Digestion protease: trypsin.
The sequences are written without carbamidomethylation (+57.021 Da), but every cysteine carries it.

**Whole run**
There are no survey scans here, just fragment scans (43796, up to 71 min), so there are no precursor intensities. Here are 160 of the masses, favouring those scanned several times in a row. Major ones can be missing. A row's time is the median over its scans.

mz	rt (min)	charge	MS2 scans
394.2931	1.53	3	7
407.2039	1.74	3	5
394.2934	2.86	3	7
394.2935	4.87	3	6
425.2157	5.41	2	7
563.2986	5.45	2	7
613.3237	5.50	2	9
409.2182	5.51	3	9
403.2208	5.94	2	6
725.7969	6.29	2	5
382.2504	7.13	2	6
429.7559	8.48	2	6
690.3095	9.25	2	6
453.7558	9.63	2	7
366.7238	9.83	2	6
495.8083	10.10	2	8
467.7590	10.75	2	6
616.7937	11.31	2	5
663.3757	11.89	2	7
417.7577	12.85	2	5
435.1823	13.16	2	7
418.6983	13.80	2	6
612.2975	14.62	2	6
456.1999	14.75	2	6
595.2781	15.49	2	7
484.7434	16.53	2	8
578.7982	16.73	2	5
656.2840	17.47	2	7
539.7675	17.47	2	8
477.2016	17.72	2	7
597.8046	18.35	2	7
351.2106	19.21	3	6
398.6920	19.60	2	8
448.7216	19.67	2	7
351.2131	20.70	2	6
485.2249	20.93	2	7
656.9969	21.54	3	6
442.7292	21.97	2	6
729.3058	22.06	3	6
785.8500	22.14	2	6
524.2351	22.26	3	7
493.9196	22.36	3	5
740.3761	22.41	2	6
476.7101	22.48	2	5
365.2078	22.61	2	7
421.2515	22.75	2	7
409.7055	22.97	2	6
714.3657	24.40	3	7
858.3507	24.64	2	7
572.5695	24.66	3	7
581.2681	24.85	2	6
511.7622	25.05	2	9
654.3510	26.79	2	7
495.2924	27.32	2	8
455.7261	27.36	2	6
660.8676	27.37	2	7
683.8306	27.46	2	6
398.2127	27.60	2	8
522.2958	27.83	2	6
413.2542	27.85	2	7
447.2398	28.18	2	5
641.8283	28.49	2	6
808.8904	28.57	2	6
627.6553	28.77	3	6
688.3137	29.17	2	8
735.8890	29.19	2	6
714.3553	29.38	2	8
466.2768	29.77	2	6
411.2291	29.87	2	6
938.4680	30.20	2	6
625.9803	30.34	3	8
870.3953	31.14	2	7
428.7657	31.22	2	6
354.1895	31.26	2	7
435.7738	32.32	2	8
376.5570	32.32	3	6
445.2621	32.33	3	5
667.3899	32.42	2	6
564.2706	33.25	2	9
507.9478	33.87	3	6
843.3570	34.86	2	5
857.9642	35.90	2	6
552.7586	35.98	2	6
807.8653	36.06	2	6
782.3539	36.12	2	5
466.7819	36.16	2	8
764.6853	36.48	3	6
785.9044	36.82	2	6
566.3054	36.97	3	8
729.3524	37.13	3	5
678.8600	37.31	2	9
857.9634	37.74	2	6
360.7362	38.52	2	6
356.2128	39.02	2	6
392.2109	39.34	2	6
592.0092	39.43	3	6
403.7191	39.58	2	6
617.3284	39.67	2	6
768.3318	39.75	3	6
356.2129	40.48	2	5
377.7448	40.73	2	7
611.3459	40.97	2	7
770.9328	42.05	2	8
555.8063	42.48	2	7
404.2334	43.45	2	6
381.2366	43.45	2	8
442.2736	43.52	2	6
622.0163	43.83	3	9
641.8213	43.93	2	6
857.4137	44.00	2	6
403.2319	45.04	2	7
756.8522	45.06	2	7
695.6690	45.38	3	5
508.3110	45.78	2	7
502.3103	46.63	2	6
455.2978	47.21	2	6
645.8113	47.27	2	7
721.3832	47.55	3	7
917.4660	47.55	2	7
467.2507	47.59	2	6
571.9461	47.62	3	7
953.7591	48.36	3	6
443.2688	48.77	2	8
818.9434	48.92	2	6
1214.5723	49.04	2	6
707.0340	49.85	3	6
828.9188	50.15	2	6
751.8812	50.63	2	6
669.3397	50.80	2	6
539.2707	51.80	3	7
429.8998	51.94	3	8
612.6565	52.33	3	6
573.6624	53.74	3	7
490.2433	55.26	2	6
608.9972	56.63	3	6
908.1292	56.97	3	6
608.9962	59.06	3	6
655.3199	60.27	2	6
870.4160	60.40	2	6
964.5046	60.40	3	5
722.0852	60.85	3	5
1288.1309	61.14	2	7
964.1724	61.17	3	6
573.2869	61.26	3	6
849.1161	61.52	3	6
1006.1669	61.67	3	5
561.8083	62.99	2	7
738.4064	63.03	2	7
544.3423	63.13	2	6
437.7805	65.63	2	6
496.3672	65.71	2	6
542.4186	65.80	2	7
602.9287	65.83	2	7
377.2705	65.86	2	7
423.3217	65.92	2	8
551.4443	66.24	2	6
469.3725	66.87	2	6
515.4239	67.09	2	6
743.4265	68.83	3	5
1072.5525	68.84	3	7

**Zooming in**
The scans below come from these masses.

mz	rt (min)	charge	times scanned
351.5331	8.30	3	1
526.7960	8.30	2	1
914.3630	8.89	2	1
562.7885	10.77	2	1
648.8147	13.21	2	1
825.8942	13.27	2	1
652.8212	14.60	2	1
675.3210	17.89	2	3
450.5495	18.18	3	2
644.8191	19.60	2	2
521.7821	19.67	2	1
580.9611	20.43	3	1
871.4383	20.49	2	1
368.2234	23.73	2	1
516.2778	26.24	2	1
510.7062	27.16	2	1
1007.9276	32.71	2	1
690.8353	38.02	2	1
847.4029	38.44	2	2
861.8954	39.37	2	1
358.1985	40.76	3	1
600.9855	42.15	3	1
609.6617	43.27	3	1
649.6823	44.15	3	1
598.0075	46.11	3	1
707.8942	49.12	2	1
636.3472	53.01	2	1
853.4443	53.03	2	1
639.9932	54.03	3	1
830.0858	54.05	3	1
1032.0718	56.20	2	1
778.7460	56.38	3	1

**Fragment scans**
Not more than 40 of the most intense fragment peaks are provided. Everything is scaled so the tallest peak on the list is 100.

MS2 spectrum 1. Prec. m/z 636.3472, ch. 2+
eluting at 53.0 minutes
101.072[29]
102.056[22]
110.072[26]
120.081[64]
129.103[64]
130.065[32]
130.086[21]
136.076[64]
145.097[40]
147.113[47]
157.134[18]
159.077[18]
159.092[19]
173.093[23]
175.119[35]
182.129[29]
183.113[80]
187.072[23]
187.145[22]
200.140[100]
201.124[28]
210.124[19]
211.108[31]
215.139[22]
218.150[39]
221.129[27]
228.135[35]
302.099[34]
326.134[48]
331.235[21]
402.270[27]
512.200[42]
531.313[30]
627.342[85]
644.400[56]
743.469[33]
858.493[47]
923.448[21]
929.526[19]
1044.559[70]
Candidate peptides:
#1 QVDADVLEALAK (very strong, 99%)
Matched peaks:
101.07	a1
102.06	imm E
129.10	y1-H2O
130.09	y1-NH3
147.11	y1
159.08	int DA-CO
187.07	int DA
200.14	a2
201.12	y2-NH3
210.12	b2-H2O
211.11	b2-NH3
218.15	y2
228.14	b2
302.10	int DAD
326.13	b3-NH3
331.24	y3
402.27	y4
512.20	b5-NH3
531.31	y5
627.34	precursor-H2O^2
644.40	y6
743.47	y7
858.49	y8
923.45	b9-H2O
929.53	y9
1044.56	y10

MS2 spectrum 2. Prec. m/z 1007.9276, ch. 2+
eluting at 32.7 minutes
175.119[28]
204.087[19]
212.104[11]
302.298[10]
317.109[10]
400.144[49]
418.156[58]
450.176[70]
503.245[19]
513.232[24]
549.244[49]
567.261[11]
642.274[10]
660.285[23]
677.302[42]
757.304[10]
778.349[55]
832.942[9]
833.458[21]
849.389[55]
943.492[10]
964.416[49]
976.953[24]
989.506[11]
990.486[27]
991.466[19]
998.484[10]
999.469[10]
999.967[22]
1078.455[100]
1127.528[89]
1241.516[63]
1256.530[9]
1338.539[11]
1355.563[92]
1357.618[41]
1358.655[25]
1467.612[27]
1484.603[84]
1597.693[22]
Candidate peptides:
#1 TGSGDIENYNDATQVRDC (very strong, 99%)
Matched peaks:
317.11	int GSGD
400.14	b5-H2O
418.16	b5
450.18	y3
513.23	b6-H2O
549.24	y4
642.27	b7-H2O
660.29	b7
677.30	y5
757.30	b8-NH3
778.35	y6
849.39	y7
964.42	y8
1078.46	y9
1241.52	y10
1338.54	b13
1355.56	y11
1484.60	y12
1597.69	y13

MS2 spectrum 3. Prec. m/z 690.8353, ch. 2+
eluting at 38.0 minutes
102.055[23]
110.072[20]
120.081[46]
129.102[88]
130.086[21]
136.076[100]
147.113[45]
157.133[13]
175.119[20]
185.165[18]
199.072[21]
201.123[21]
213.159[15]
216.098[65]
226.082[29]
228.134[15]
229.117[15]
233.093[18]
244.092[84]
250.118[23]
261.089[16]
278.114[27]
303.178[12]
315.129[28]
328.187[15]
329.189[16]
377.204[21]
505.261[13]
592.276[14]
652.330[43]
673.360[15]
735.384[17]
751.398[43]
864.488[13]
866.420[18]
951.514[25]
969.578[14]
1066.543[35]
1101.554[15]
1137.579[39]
Candidate peptides: no reliable match

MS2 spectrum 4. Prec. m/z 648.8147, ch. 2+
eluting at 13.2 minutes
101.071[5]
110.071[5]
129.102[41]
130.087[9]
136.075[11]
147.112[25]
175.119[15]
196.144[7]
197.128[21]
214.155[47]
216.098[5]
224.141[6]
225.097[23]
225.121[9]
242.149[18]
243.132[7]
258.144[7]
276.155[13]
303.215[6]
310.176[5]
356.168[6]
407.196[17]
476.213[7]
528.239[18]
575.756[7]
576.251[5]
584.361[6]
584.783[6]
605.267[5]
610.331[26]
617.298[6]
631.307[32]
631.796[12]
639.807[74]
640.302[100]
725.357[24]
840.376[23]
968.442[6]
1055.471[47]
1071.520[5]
Candidate peptides:
#1 QLSQDDSGRYK (very strong, 99%)
Matched peaks:
101.07	a1
129.10	y1-H2O
130.09	y1-NH3
136.08	imm Y
147.11	y1
214.16	a2
216.10	int SQ
224.14	b2-H2O
225.12	b2-NH3
242.15	b2
310.18	y2
476.21	y8-NH3^2
528.24	y9^2
575.76	b10^2
584.78	y10^2
610.33	y5
639.81	precursor-H2O^2
640.30	precursor-NH3^2
725.36	y6
840.38	y7
968.44	y8
1055.47	y9

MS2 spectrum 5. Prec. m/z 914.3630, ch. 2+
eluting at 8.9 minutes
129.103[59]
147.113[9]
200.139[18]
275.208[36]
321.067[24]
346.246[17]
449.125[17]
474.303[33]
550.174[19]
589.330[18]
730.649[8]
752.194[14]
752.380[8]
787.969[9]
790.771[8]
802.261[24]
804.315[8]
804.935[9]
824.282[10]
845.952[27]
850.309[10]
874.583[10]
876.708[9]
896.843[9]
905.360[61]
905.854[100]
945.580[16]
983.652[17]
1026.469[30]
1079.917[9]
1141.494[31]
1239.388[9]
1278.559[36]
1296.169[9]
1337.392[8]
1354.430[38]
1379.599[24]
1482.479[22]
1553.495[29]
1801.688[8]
Candidate peptides:
#1 CCQTHDNCYDQAKK (very strong, 99%)
Matched peaks:
129.10	y1-H2O
147.11	y1
200.14	int AK
275.21	y2
321.07	b2
346.25	y3
449.13	b3
474.30	y4
550.17	b4
589.33	y5
752.38	y6
802.26	b6
905.36	precursor-H2O^2
905.85	precursor-NH3^2
1026.47	y8
1141.49	y9
1239.39	b9
1278.56	y10
1337.39	b10-NH3
1354.43	b10
1379.60	y11
1482.48	b11
1553.50	b12

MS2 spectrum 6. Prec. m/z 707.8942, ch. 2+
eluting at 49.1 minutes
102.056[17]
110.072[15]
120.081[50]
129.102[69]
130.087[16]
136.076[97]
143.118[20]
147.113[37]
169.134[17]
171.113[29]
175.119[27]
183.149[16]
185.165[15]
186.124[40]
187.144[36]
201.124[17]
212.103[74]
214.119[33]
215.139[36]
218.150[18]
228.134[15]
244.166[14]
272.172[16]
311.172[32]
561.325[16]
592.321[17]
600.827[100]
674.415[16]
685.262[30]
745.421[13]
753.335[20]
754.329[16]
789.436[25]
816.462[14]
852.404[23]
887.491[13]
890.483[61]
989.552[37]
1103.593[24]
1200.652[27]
Candidate peptides:
#1 LTPNVTDITEIAK (very strong, 99%)
Matched peaks:
102.06	imm E
129.10	y1-H2O
130.09	y1-NH3
147.11	y1
186.12	int NV-CO
187.14	a2
201.12	y2-NH3
212.10	int PN
214.12	int NV
215.14	b2
218.15	y2
311.17	int PNV
561.33	y5
600.83	y11^2
674.42	y6
789.44	y7
890.48	y8
989.55	y9
1103.59	y10
1200.65	y11

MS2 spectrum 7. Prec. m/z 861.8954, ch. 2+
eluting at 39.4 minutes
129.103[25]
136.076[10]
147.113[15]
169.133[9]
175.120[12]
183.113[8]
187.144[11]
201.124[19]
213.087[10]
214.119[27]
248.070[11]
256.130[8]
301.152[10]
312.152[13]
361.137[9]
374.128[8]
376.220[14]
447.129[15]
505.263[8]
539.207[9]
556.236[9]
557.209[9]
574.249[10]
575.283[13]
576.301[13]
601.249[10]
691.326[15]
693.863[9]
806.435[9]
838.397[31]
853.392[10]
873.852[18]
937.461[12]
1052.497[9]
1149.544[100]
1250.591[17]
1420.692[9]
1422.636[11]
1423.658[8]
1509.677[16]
Candidate peptides:
#1 VNSGDTPDVFDAEAGTK (very strong, 99%)
Matched peaks:
129.10	y1-H2O
147.11	y1
213.09	int PD
214.12	b2
301.15	b3
361.14	int SGDT
376.22	y4
505.26	y5
556.24	b6-H2O
574.25	b6
576.30	y6
691.33	y7
838.40	y8
937.46	y9
1052.50	y10
1149.54	y11
1250.59	y12
1422.64	y14
1509.68	y15

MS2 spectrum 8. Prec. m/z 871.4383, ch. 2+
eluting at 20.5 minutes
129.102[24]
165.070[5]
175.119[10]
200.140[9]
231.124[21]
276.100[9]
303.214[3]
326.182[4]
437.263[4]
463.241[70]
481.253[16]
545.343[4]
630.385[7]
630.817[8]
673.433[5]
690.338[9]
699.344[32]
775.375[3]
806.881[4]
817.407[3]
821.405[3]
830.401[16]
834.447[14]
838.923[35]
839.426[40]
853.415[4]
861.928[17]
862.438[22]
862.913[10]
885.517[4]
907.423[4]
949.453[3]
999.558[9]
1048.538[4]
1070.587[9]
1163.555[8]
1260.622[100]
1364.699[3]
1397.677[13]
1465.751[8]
Candidate peptides:
#1 GSAKHPDVDKMVEATR at M+1 (strong, 90%)
Matched peaks:
175.12	y1
200.14	int AK
326.18	b4-H2O
463.24	b5-H2O
481.25	b5
630.82	y11^2
690.34	y12-H2O^2
699.34	y12^2
775.38	b8-NH3
834.45	y7
861.93	precursor-H2O^2
907.42	b9
1048.54	y9
1163.56	y10
1260.62	y11
1397.68	y12

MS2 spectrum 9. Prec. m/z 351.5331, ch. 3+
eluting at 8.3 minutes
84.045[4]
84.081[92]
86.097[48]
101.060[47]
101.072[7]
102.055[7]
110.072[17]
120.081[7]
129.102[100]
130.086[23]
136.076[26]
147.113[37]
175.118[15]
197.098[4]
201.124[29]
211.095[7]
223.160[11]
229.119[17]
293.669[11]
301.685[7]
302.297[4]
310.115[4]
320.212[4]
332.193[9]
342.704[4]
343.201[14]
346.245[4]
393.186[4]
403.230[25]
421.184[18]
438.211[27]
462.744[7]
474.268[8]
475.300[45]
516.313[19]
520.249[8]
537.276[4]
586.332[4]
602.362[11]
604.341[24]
Candidate peptides:
#1 KGDHVLAGQK (very strong, 99%)
Matched peaks:
84.05	imm Q-NH3
84.08	imm K-NH3
86.10	imm L/I
101.07	imm Q
110.07	imm H
129.10	y1-H2O
130.09	y1-NH3
147.11	y1
211.10	b4-NH3^2
310.12	int GDH
332.19	y3
403.23	y4
421.18	b4-NH3
438.21	b4
462.74	y9^2
516.31	y5
520.25	b5-NH3
537.28	b5

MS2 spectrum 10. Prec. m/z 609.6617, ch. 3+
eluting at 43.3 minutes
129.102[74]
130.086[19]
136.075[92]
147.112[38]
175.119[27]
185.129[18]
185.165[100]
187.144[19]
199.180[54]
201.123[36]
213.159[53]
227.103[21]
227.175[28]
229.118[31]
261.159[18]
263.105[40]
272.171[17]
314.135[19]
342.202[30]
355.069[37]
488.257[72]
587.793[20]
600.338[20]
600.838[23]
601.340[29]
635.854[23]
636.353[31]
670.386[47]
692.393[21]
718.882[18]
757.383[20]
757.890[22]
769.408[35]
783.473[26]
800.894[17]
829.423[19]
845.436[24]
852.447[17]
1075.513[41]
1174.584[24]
Candidate peptides:
#1 ILSPEIVGTEHYEIAR (strong, 90%)
Matched peaks:
136.08	imm Y
175.12	y1
199.18	a2
227.18	b2
314.14	int SPE
342.20	int EIV
587.79	y10^2
757.38	y13^2
757.89	y13^2 M+1
800.89	y14^2
1075.51	y9
1174.58	y10

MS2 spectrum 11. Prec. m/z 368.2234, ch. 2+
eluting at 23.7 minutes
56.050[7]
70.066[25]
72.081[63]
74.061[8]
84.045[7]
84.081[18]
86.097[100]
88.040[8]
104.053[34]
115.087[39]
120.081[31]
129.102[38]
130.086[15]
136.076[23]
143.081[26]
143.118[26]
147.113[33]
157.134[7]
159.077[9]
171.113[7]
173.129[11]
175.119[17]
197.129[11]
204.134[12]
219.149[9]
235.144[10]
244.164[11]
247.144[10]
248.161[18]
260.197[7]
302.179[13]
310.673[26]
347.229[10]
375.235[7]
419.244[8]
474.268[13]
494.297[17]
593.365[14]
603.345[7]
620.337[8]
Candidate peptides:
#1 AAVFVTK (very strong, 98%)
Matched peaks:
72.08	imm V
74.06	imm T
84.08	imm K-NH3
115.09	a2
120.08	imm F
129.10	y1-H2O
130.09	y1-NH3
143.08	b2
147.11	y1
248.16	y2
347.23	y3
494.30	y4
593.37	y5

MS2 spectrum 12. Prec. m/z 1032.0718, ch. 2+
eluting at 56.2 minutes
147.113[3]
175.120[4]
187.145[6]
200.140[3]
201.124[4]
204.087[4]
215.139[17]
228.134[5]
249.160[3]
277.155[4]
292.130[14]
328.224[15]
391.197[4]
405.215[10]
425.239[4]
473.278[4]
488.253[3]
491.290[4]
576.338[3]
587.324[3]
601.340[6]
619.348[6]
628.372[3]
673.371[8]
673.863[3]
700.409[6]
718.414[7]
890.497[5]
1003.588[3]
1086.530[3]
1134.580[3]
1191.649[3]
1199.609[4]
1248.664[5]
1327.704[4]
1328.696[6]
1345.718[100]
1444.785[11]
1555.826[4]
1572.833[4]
Candidate peptides:
#1 TLLYQVPGGMLSNLTSQLK (strong, 90%)
Matched peaks:
147.11	y1
187.15	a2
200.14	int QV-CO
201.12	int LS
215.14	b2
228.13	int QV
249.16	int LY-CO
277.16	int LY
292.13	int YQ
328.22	b3
391.20	int YQV
405.22	int LYQ
473.28	b4-H2O
488.25	int YQVP
491.29	b4
576.34	y5
587.32	y11-H2O^2
601.34	b5-H2O
619.35	b5
673.37	y13^2
700.41	b6-H2O
718.41	b6
890.50	y8
1003.59	y9
1191.65	y11
1248.66	y12
1327.70	y13-H2O
1328.70	y13-NH3
1345.72	y13
1444.79	y14
1555.83	y15-NH3
1572.83	y15

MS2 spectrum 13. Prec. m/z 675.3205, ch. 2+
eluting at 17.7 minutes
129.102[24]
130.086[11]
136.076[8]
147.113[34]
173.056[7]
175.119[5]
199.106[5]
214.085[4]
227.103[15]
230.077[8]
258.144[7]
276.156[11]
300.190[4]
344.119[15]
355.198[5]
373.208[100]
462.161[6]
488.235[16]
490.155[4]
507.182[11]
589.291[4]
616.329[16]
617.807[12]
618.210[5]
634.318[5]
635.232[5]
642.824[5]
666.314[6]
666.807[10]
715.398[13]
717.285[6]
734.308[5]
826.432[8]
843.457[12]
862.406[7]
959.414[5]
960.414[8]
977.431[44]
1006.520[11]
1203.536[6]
Candidate peptides:
#1 DGGNYQVKDPEK (very strong, 99%)
Matched peaks:
129.10	y1-H2O
130.09	y1-NH3
136.08	imm Y
147.11	y1
173.06	b2
199.11	int PE-CO
227.10	int PE
230.08	b3
258.14	y2-H2O
276.16	y2
344.12	b4
355.20	y3-H2O
373.21	y3
488.24	y4
490.16	b5-NH3
507.18	b5
589.29	y10^2
616.33	y5
617.81	y11^2
618.21	b6-NH3
666.31	precursor-H2O^2
666.81	precursor-NH3^2
715.40	y6
717.29	b7-NH3
734.31	b7
826.43	y7-NH3
843.46	y7
862.41	b8
959.41	b9-H2O
977.43	b9
1006.52	y8
1203.54	b11

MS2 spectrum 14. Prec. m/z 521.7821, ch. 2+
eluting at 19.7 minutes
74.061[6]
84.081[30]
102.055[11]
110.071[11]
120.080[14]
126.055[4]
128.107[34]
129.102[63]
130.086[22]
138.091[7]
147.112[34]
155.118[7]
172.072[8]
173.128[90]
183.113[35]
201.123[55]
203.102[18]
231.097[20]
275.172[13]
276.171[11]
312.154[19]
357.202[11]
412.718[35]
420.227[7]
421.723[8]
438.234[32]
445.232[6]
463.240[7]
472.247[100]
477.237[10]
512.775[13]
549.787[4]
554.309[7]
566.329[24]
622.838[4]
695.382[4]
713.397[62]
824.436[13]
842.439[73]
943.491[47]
Candidate peptides:
#1 VTEFKYGAK (very strong, 99%)
Matched peaks:
74.06	imm T
84.08	imm K-NH3
102.06	imm E
120.08	imm F
129.10	y1-H2O
130.09	y1-NH3
147.11	y1
173.13	a2
183.11	b2-H2O
201.12	b2
203.10	int TE-CO
231.10	int TE
275.17	y3
276.17	int FK
312.15	b3-H2O
357.20	y6^2
412.72	y7-H2O^2
420.23	y4-H2O
421.72	y7^2
438.23	y4
463.24	y8-H2O^2
472.25	y8^2
477.24	b4
512.78	precursor-H2O^2
566.33	y5
713.40	y6
824.44	y7-H2O
842.44	y7
943.49	y8

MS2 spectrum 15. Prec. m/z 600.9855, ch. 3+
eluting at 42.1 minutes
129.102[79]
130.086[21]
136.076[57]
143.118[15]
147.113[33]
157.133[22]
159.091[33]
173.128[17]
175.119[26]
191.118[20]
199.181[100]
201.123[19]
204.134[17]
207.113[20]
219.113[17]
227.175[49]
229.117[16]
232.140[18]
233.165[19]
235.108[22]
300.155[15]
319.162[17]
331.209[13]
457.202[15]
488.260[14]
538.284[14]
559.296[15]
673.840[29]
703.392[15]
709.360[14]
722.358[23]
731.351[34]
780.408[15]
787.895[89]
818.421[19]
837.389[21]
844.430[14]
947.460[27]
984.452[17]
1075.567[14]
Candidate peptides:
#1 IILDAAEKEDCVIVGR (strong, 90%)
Matched peaks:
175.12	y1
199.18	a2
201.12	int LD-CO
227.18	b2
229.12	int LD
232.14	y2
300.16	int LDA
331.21	y3
538.28	y9^2
673.84	y12^2
703.39	y6
731.35	y13^2
787.90	y14^2
818.42	y7
844.43	y15^2
947.46	y8
1075.57	y9

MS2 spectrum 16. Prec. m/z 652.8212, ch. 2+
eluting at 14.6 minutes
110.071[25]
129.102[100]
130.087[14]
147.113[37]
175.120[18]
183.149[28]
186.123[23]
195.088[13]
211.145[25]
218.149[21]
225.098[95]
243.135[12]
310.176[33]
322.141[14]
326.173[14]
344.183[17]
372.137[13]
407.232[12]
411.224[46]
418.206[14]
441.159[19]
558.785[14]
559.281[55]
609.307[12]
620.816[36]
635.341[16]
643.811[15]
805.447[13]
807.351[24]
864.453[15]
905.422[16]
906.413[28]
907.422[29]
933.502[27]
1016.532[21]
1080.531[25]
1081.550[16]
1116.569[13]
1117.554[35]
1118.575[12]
Candidate peptides:
#1 SHM(+15.99)GAGSITSNVK (strong, 90%)
Matched peaks:
110.07	imm H
129.10	y1-H2O
130.09	y1-NH3
147.11	y1
225.10	b2
372.14	b3
609.31	y12^2
620.82	precursor-CH4SO^2
643.81	precursor-H2O^2
805.45	y8
933.50	y10
1080.53	y11

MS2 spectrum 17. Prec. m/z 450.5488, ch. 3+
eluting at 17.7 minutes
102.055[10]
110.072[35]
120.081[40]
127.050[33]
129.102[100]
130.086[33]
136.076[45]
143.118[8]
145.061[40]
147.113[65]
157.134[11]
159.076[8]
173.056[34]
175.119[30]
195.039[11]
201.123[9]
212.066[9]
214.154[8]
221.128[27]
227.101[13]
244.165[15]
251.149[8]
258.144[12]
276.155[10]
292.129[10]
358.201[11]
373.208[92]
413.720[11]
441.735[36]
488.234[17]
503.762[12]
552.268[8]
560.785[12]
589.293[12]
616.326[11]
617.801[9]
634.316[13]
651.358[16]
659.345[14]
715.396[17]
Same neutral mass as scan 13, at another charge and at about the same time. Shared peaks include that scan's y1, y2, y3, y4, y5, y6, y10^2 and y11^2.
Candidate peptides:
#1 DGGNYQVKDPEK (very strong, 99%)
Matched peaks:
102.06	imm E
129.10	y1-H2O
130.09	y1-NH3
136.08	imm Y
145.06	a2
147.11	y1
173.06	b2
212.07	b3-H2O
227.10	int PE
258.14	y2-H2O
276.16	y2
292.13	int YQ
358.20	y6^2
373.21	y3
413.72	y7-NH3^2
488.23	y4
503.76	y8^2
552.27	y9-NH3^2
560.79	y9^2
589.29	y10^2
616.33	y5
617.80	y11^2
715.40	y6

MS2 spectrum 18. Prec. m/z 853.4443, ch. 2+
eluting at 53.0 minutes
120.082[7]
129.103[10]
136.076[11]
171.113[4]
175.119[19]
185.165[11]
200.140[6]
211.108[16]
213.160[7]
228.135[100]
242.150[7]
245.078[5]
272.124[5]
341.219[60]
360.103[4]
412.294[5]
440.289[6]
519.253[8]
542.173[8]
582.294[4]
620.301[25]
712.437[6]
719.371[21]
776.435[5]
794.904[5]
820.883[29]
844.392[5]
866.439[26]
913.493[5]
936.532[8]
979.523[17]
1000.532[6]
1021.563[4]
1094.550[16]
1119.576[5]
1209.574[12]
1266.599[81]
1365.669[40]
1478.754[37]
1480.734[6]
Candidate peptides:
#1 VQLVGDDLFVTNTER (very strong, 99%)
Matched peaks:
120.08	imm F
175.12	y1
185.17	int LV-CO
200.14	a2
211.11	b2-NH3
213.16	int LV
228.14	b2
242.15	int QL
272.12	int VGD
341.22	b3
412.29	a4
440.29	b4
519.25	y4
620.30	y5
719.37	y6
794.90	y14-H2O^2
866.44	y7
979.52	y8
1094.55	y9
1209.57	y10
1266.60	y11
1365.67	y12
1478.75	y13

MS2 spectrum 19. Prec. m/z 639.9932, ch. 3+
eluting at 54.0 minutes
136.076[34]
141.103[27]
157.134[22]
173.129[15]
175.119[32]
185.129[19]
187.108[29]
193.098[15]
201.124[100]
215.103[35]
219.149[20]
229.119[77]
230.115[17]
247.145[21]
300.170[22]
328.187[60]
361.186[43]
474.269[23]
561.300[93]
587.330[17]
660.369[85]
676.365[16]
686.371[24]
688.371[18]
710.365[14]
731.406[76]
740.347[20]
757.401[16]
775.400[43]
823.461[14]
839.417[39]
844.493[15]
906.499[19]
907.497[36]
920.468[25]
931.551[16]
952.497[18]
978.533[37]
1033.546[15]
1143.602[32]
Candidate peptides:
#1 QAVKDMIEDISTALNNR (moderate, 80%)
Matched peaks:
175.12	y1
587.33	y5
688.37	y6
757.40	y7-H2O
775.40	y7

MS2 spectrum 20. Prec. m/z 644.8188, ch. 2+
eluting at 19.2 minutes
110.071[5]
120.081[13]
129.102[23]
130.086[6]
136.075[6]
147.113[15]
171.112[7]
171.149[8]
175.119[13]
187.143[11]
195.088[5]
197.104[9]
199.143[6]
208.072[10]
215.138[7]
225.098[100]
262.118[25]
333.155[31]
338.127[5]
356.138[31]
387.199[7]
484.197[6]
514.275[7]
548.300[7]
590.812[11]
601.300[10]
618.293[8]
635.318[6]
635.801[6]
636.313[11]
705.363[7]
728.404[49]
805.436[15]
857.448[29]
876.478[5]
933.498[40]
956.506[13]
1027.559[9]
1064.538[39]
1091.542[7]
Compared with scan 16, this peptide measures about 16.00 Da lighter. Shared peaks include scan 16's b2, y1, y8 and y10. Moved by the same mass, divided by the ion's charge: that scan's b3 to 356.14, y11 to 1064.54, y12^2 to 601.30.
Candidate peptides:
#1 SHMGAGSITSNVK (very strong, 99%)
Matched peaks:
110.07	imm H
129.10	y1-H2O
130.09	y1-NH3
147.11	y1
187.14	int IT-CO
197.10	a2
215.14	int IT
225.10	b2
338.13	b3-H2O
356.14	b3
484.20	b5
548.30	y5
601.30	y12^2
805.44	y8
876.48	y9
933.50	y10
1064.54	y11

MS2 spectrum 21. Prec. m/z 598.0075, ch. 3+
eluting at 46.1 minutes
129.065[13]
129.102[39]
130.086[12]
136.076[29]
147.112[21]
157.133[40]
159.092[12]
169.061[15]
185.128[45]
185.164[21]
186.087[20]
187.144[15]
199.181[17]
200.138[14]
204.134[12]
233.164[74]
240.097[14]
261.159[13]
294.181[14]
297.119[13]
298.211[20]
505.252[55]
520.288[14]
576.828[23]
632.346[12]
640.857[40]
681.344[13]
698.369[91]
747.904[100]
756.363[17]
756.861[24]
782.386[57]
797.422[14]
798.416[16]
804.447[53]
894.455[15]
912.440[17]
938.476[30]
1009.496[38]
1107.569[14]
Candidate peptides:
#1 ALIVDQLENTAVPRPR (strong, 90%)
Matched peaks:
157.13	a2
185.13	b2
298.21	b3
520.29	y9^2
576.83	y10^2
632.35	y11-NH3^2
640.86	y11^2
698.37	y12^2
747.90	y13^2
804.45	y14^2

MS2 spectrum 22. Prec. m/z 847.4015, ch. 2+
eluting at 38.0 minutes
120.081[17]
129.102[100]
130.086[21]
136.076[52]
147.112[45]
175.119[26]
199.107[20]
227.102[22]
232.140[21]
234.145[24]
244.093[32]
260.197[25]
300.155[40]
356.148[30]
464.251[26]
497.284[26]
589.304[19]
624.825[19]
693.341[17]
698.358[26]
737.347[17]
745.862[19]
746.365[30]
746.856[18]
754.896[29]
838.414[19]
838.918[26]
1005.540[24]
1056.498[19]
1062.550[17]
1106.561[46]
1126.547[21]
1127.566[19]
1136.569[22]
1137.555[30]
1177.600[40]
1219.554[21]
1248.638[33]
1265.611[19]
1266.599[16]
Candidate peptides: unidentified

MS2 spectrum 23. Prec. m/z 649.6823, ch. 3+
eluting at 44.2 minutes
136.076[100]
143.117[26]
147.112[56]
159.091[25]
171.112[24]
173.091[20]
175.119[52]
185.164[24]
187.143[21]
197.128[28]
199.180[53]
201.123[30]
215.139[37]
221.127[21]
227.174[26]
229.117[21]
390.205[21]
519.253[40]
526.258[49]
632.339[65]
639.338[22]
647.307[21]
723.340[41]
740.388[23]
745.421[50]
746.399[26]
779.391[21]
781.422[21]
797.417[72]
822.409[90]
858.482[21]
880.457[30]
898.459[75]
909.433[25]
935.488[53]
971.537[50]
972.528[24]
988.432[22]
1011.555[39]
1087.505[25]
Candidate peptides:
#1 TLHAGDQVLLTGTIYTSR at M+1 (very strong, 99%)
Matched peaks:
136.08	imm Y
175.12	y1
187.14	a2
197.13	b2-H2O
199.18	int LL-CO
215.14	b2
227.17	int LL
390.21	y7-H2O^2
526.26	y4
639.34	y5
723.34	b7
740.39	y6
779.39	y7-H2O
797.42	y7
822.41	b8
880.46	y8-H2O
898.46	y8
935.49	b9
1011.56	y9

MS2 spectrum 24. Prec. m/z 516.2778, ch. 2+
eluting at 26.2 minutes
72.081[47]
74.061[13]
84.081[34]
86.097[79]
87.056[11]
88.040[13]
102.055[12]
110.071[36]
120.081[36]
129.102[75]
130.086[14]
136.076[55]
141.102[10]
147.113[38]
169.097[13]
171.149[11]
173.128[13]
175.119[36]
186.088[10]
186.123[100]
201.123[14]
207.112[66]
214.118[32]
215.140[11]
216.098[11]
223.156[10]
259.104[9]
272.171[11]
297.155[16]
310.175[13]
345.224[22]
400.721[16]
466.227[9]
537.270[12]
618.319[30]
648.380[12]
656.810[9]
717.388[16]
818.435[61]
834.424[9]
Candidate peptides:
#1 NVTVTGDGIR (very strong, 99%)
Matched peaks:
72.08	imm V
74.06	imm T
86.10	imm L/I
87.06	a1
88.04	imm D
173.13	int VT-CO
175.12	y1
186.12	a2
201.12	int VT
214.12	b2
297.16	b3-H2O
345.22	y3
618.32	y6
717.39	y7
818.44	y8

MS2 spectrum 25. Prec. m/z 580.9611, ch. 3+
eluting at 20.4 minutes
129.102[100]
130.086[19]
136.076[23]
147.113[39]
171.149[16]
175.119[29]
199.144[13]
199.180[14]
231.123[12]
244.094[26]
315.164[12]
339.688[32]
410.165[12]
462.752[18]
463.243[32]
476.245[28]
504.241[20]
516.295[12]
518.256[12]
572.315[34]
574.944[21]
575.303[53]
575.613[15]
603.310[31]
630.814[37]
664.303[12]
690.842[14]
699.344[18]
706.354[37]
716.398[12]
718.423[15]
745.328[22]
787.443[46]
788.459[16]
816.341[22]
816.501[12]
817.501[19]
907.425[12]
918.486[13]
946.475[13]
Candidate peptides:
#1 GSAKHPDVDKMVEATR (strong, 90%)
Matched peaks:
175.12	y1
463.24	b5-H2O
476.25	y4
630.81	y11^2
699.34	y12^2
706.35	y6
907.43	b9

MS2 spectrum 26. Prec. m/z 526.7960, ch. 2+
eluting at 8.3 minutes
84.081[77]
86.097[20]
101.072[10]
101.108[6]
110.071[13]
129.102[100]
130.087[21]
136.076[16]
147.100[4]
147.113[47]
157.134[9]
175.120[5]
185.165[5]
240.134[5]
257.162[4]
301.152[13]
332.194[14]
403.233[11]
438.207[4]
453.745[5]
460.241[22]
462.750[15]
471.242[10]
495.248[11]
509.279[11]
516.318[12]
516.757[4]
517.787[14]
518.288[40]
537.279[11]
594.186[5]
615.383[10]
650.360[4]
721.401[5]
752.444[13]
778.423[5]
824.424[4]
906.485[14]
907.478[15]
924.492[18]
The same neutral mass as scan 9, at another charge and at about the same time. The peaks in common include scan 9's b4, b5, y1, y3, y4, y5 and y9^2.
Candidate peptides:
#1 KGDHVLAGQK (very strong, 99%)
Matched peaks:
84.08	imm K-NH3
86.10	imm L/I
101.07	imm Q
101.11	a1
110.07	imm H
129.10	y1-H2O
130.09	y1-NH3
147.11	y1
257.16	y2-H2O
301.15	b3
332.19	y3
403.23	y4
438.21	b4
453.75	b9^2
462.75	y9^2
516.32	y5
517.79	precursor-H2O^2
518.29	precursor-NH3^2
537.28	b5
615.38	y6
650.36	b6
721.40	b7
752.44	y7
778.42	b8
906.49	b9
924.49	y9

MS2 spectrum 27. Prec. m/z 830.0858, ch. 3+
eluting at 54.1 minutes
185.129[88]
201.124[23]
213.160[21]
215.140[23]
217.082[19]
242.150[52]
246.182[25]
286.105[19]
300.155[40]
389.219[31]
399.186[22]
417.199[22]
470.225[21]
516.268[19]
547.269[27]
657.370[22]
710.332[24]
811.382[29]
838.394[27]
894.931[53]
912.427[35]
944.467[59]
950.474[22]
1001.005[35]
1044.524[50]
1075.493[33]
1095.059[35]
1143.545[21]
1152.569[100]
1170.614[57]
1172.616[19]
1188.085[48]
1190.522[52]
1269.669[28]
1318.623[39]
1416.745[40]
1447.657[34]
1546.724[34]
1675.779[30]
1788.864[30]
Candidate peptides:
#1 LADTSLVIEVEKDYTTYGDEVK (very strong, 99%)
Matched peaks:
185.13	b2
201.12	int SL
213.16	int LV
217.08	int DT
246.18	y2
300.16	b3
417.20	int DTSL
470.23	b5-H2O
547.27	y5
710.33	y6
811.38	y7
838.39	y14^2
894.93	y15^2
912.43	y8
944.47	y16^2
1001.01	y17^2
1044.52	y18^2
1075.49	y9
1095.06	y19^2
1143.55	y20-H2O^2
1152.57	y20^2
1170.61	b11
1188.09	y21^2
1190.52	y10
1318.62	y11
1447.66	y12
1546.72	y13
1675.78	y14
1788.86	y15

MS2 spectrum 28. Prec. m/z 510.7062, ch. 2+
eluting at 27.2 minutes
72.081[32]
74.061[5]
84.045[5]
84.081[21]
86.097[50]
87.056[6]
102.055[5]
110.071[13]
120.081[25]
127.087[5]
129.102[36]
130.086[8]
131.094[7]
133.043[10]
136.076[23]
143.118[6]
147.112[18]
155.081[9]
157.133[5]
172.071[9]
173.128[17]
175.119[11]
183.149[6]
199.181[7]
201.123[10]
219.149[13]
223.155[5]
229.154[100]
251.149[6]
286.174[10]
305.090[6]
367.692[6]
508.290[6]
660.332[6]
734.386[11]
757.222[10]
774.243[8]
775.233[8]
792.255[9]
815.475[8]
Candidate peptides:
#1 SGCNGDSGGPL (weak, 60%)
Matched peaks:
86.10	imm L/I
87.06	imm N
133.04	imm C(cam)
229.15	y2
286.17	y3
305.09	b3
774.24	b9-H2O
775.23	b9-NH3
792.26	b9

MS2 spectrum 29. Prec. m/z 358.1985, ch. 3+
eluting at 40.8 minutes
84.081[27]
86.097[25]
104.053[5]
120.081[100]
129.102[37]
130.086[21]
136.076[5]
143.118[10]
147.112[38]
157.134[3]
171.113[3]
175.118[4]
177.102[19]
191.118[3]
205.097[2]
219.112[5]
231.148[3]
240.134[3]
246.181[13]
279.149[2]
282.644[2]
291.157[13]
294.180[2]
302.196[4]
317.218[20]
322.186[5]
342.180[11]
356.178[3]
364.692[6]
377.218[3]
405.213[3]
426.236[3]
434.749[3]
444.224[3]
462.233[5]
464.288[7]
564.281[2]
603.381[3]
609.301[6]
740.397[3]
Candidate peptides:
#1 GFKEFFAVK (very strong, 99%)
Matched peaks:
84.08	imm K-NH3
120.08	imm F
129.10	y1-H2O
130.09	y1-NH3
143.12	int AV-CO
147.11	y1
171.11	int AV
177.10	a2
191.12	int FA-CO
205.10	b2
219.11	int FA
246.18	y2
317.22	y3
405.21	int FKE
426.24	y7-NH3^2
434.75	y7^2
444.22	b4-H2O
462.23	b4
464.29	y4
609.30	b5
740.40	y6

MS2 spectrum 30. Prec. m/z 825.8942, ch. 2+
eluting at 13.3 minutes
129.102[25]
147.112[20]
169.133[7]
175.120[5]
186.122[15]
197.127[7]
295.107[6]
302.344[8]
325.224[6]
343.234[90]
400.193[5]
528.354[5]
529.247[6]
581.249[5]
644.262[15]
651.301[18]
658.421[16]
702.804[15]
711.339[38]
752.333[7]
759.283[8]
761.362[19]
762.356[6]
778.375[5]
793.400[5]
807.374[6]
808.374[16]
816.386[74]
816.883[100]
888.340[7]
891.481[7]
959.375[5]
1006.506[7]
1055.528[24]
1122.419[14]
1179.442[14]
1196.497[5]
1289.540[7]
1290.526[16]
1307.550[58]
Candidate peptides:
#1 QRDEDDEAYGKPVK at M+1 (very strong, 99%)
Matched peaks:
129.10	y1-H2O
147.11	y1
169.13	int PV-CO
186.12	int GK
197.13	int PV
325.22	y3-H2O
343.23	y3
400.19	b3
528.35	y5
529.25	b4
644.26	b5
702.80	b12^2
752.33	b13^2
759.28	b6
761.36	y13^2
816.39	precursor-H2O^2
816.88	precursor-NH3^2
888.34	b7
891.48	y8
959.38	b8
1006.51	y9
1122.42	b9
1179.44	b10
1289.54	b11-H2O
1290.53	b11-NH3
1307.55	b11

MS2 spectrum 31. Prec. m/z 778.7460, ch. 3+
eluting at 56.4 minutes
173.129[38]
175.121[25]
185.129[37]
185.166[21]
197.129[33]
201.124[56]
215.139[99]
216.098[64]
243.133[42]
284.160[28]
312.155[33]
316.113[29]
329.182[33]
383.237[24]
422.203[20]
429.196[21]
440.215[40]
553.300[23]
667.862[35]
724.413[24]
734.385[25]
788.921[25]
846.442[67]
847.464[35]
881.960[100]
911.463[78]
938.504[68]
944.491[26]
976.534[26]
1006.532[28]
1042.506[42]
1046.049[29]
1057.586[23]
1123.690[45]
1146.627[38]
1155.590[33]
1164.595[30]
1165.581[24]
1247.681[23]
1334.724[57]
Candidate peptides:
#1 ELSQLADEISTGLETLKADTAK at M+1 (strong, 90%)
Matched peaks:
185.13	int LA
201.12	y2-NH3
215.14	a2
216.10	int SQ
243.13	b2
312.16	b3-H2O
316.11	int ADE
329.18	int LSQ
440.22	b4-H2O
553.30	b5-H2O
667.86	y13^2
724.41	y14^2
788.92	y15^2
846.44	y16^2
881.96	y17^2
938.50	y18^2
976.53	y9
1046.05	y20^2
1146.63	y11
1247.68	y12
1334.72	y13

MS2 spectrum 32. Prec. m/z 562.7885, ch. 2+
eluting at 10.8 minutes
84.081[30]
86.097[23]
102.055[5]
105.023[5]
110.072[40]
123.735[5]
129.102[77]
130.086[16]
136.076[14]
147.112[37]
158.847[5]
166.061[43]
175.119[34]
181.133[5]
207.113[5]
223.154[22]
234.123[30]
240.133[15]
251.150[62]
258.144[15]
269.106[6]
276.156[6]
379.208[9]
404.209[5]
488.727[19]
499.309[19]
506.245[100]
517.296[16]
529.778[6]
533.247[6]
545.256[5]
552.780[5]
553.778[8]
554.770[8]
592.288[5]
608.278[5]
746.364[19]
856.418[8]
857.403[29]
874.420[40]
Candidate peptides:
#1 IHQNDIQEK (very strong, 99%)
Matched peaks:
84.08	imm K-NH3
86.10	imm L/I
102.06	imm E
110.07	imm H
129.10	y1-H2O
130.09	y1-NH3
147.11	y1
223.15	a2
251.15	b2
258.14	y2-H2O
276.16	y2
379.21	b3
404.21	y3
506.25	y8^2
517.30	y4
553.78	precursor-H2O^2
608.28	b5
746.36	y6
856.42	y7-H2O
857.40	y7-NH3
874.42	y7

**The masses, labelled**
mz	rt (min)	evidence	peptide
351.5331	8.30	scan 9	KGDHVLAGQK
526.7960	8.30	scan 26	KGDHVLAGQK
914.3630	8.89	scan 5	CCQTHDNCYDQAKK
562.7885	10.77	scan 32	IHQNDIQEK
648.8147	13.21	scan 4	QLSQDDSGRYK
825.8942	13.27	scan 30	QRDEDDEAYGKPVK at M+1
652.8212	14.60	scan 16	SHM(+15.99)GAGSITSNVK
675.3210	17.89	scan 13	DGGNYQVKDPEK
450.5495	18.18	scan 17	DGGNYQVKDPEK
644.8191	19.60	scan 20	SHMGAGSITSNVK
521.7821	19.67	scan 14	VTEFKYGAK
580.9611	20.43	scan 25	GSAKHPDVDKMVEATR
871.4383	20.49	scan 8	GSAKHPDVDKMVEATR at M+1
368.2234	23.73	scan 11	AAVFVTK
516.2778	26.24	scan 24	NVTVTGDGIR
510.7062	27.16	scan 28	SGCNGDSGGPL (uncertain)
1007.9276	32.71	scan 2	TGSGDIENYNDATQVRDC
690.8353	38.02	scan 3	unknown
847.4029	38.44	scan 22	unknown
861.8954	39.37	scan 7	VNSGDTPDVFDAEAGTK
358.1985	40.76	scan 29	GFKEFFAVK
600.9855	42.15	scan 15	IILDAAEKEDCVIVGR
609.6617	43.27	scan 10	ILSPEIVGTEHYEIAR
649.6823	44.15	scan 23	TLHAGDQVLLTGTIYTSR at M+1
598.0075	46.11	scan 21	ALIVDQLENTAVPRPR
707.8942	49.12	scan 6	LTPNVTDITEIAK
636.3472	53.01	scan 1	QVDADVLEALAK
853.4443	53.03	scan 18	VQLVGDDLFVTNTER
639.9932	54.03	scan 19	QAVKDMIEDISTALNNR (uncertain)
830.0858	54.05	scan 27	LADTSLVIEVEKDYTTYGDEVK
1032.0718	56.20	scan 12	TLLYQVPGGMLSNLTSQLK
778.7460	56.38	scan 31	ELSQLADEISTGLETLKADTAK at M+1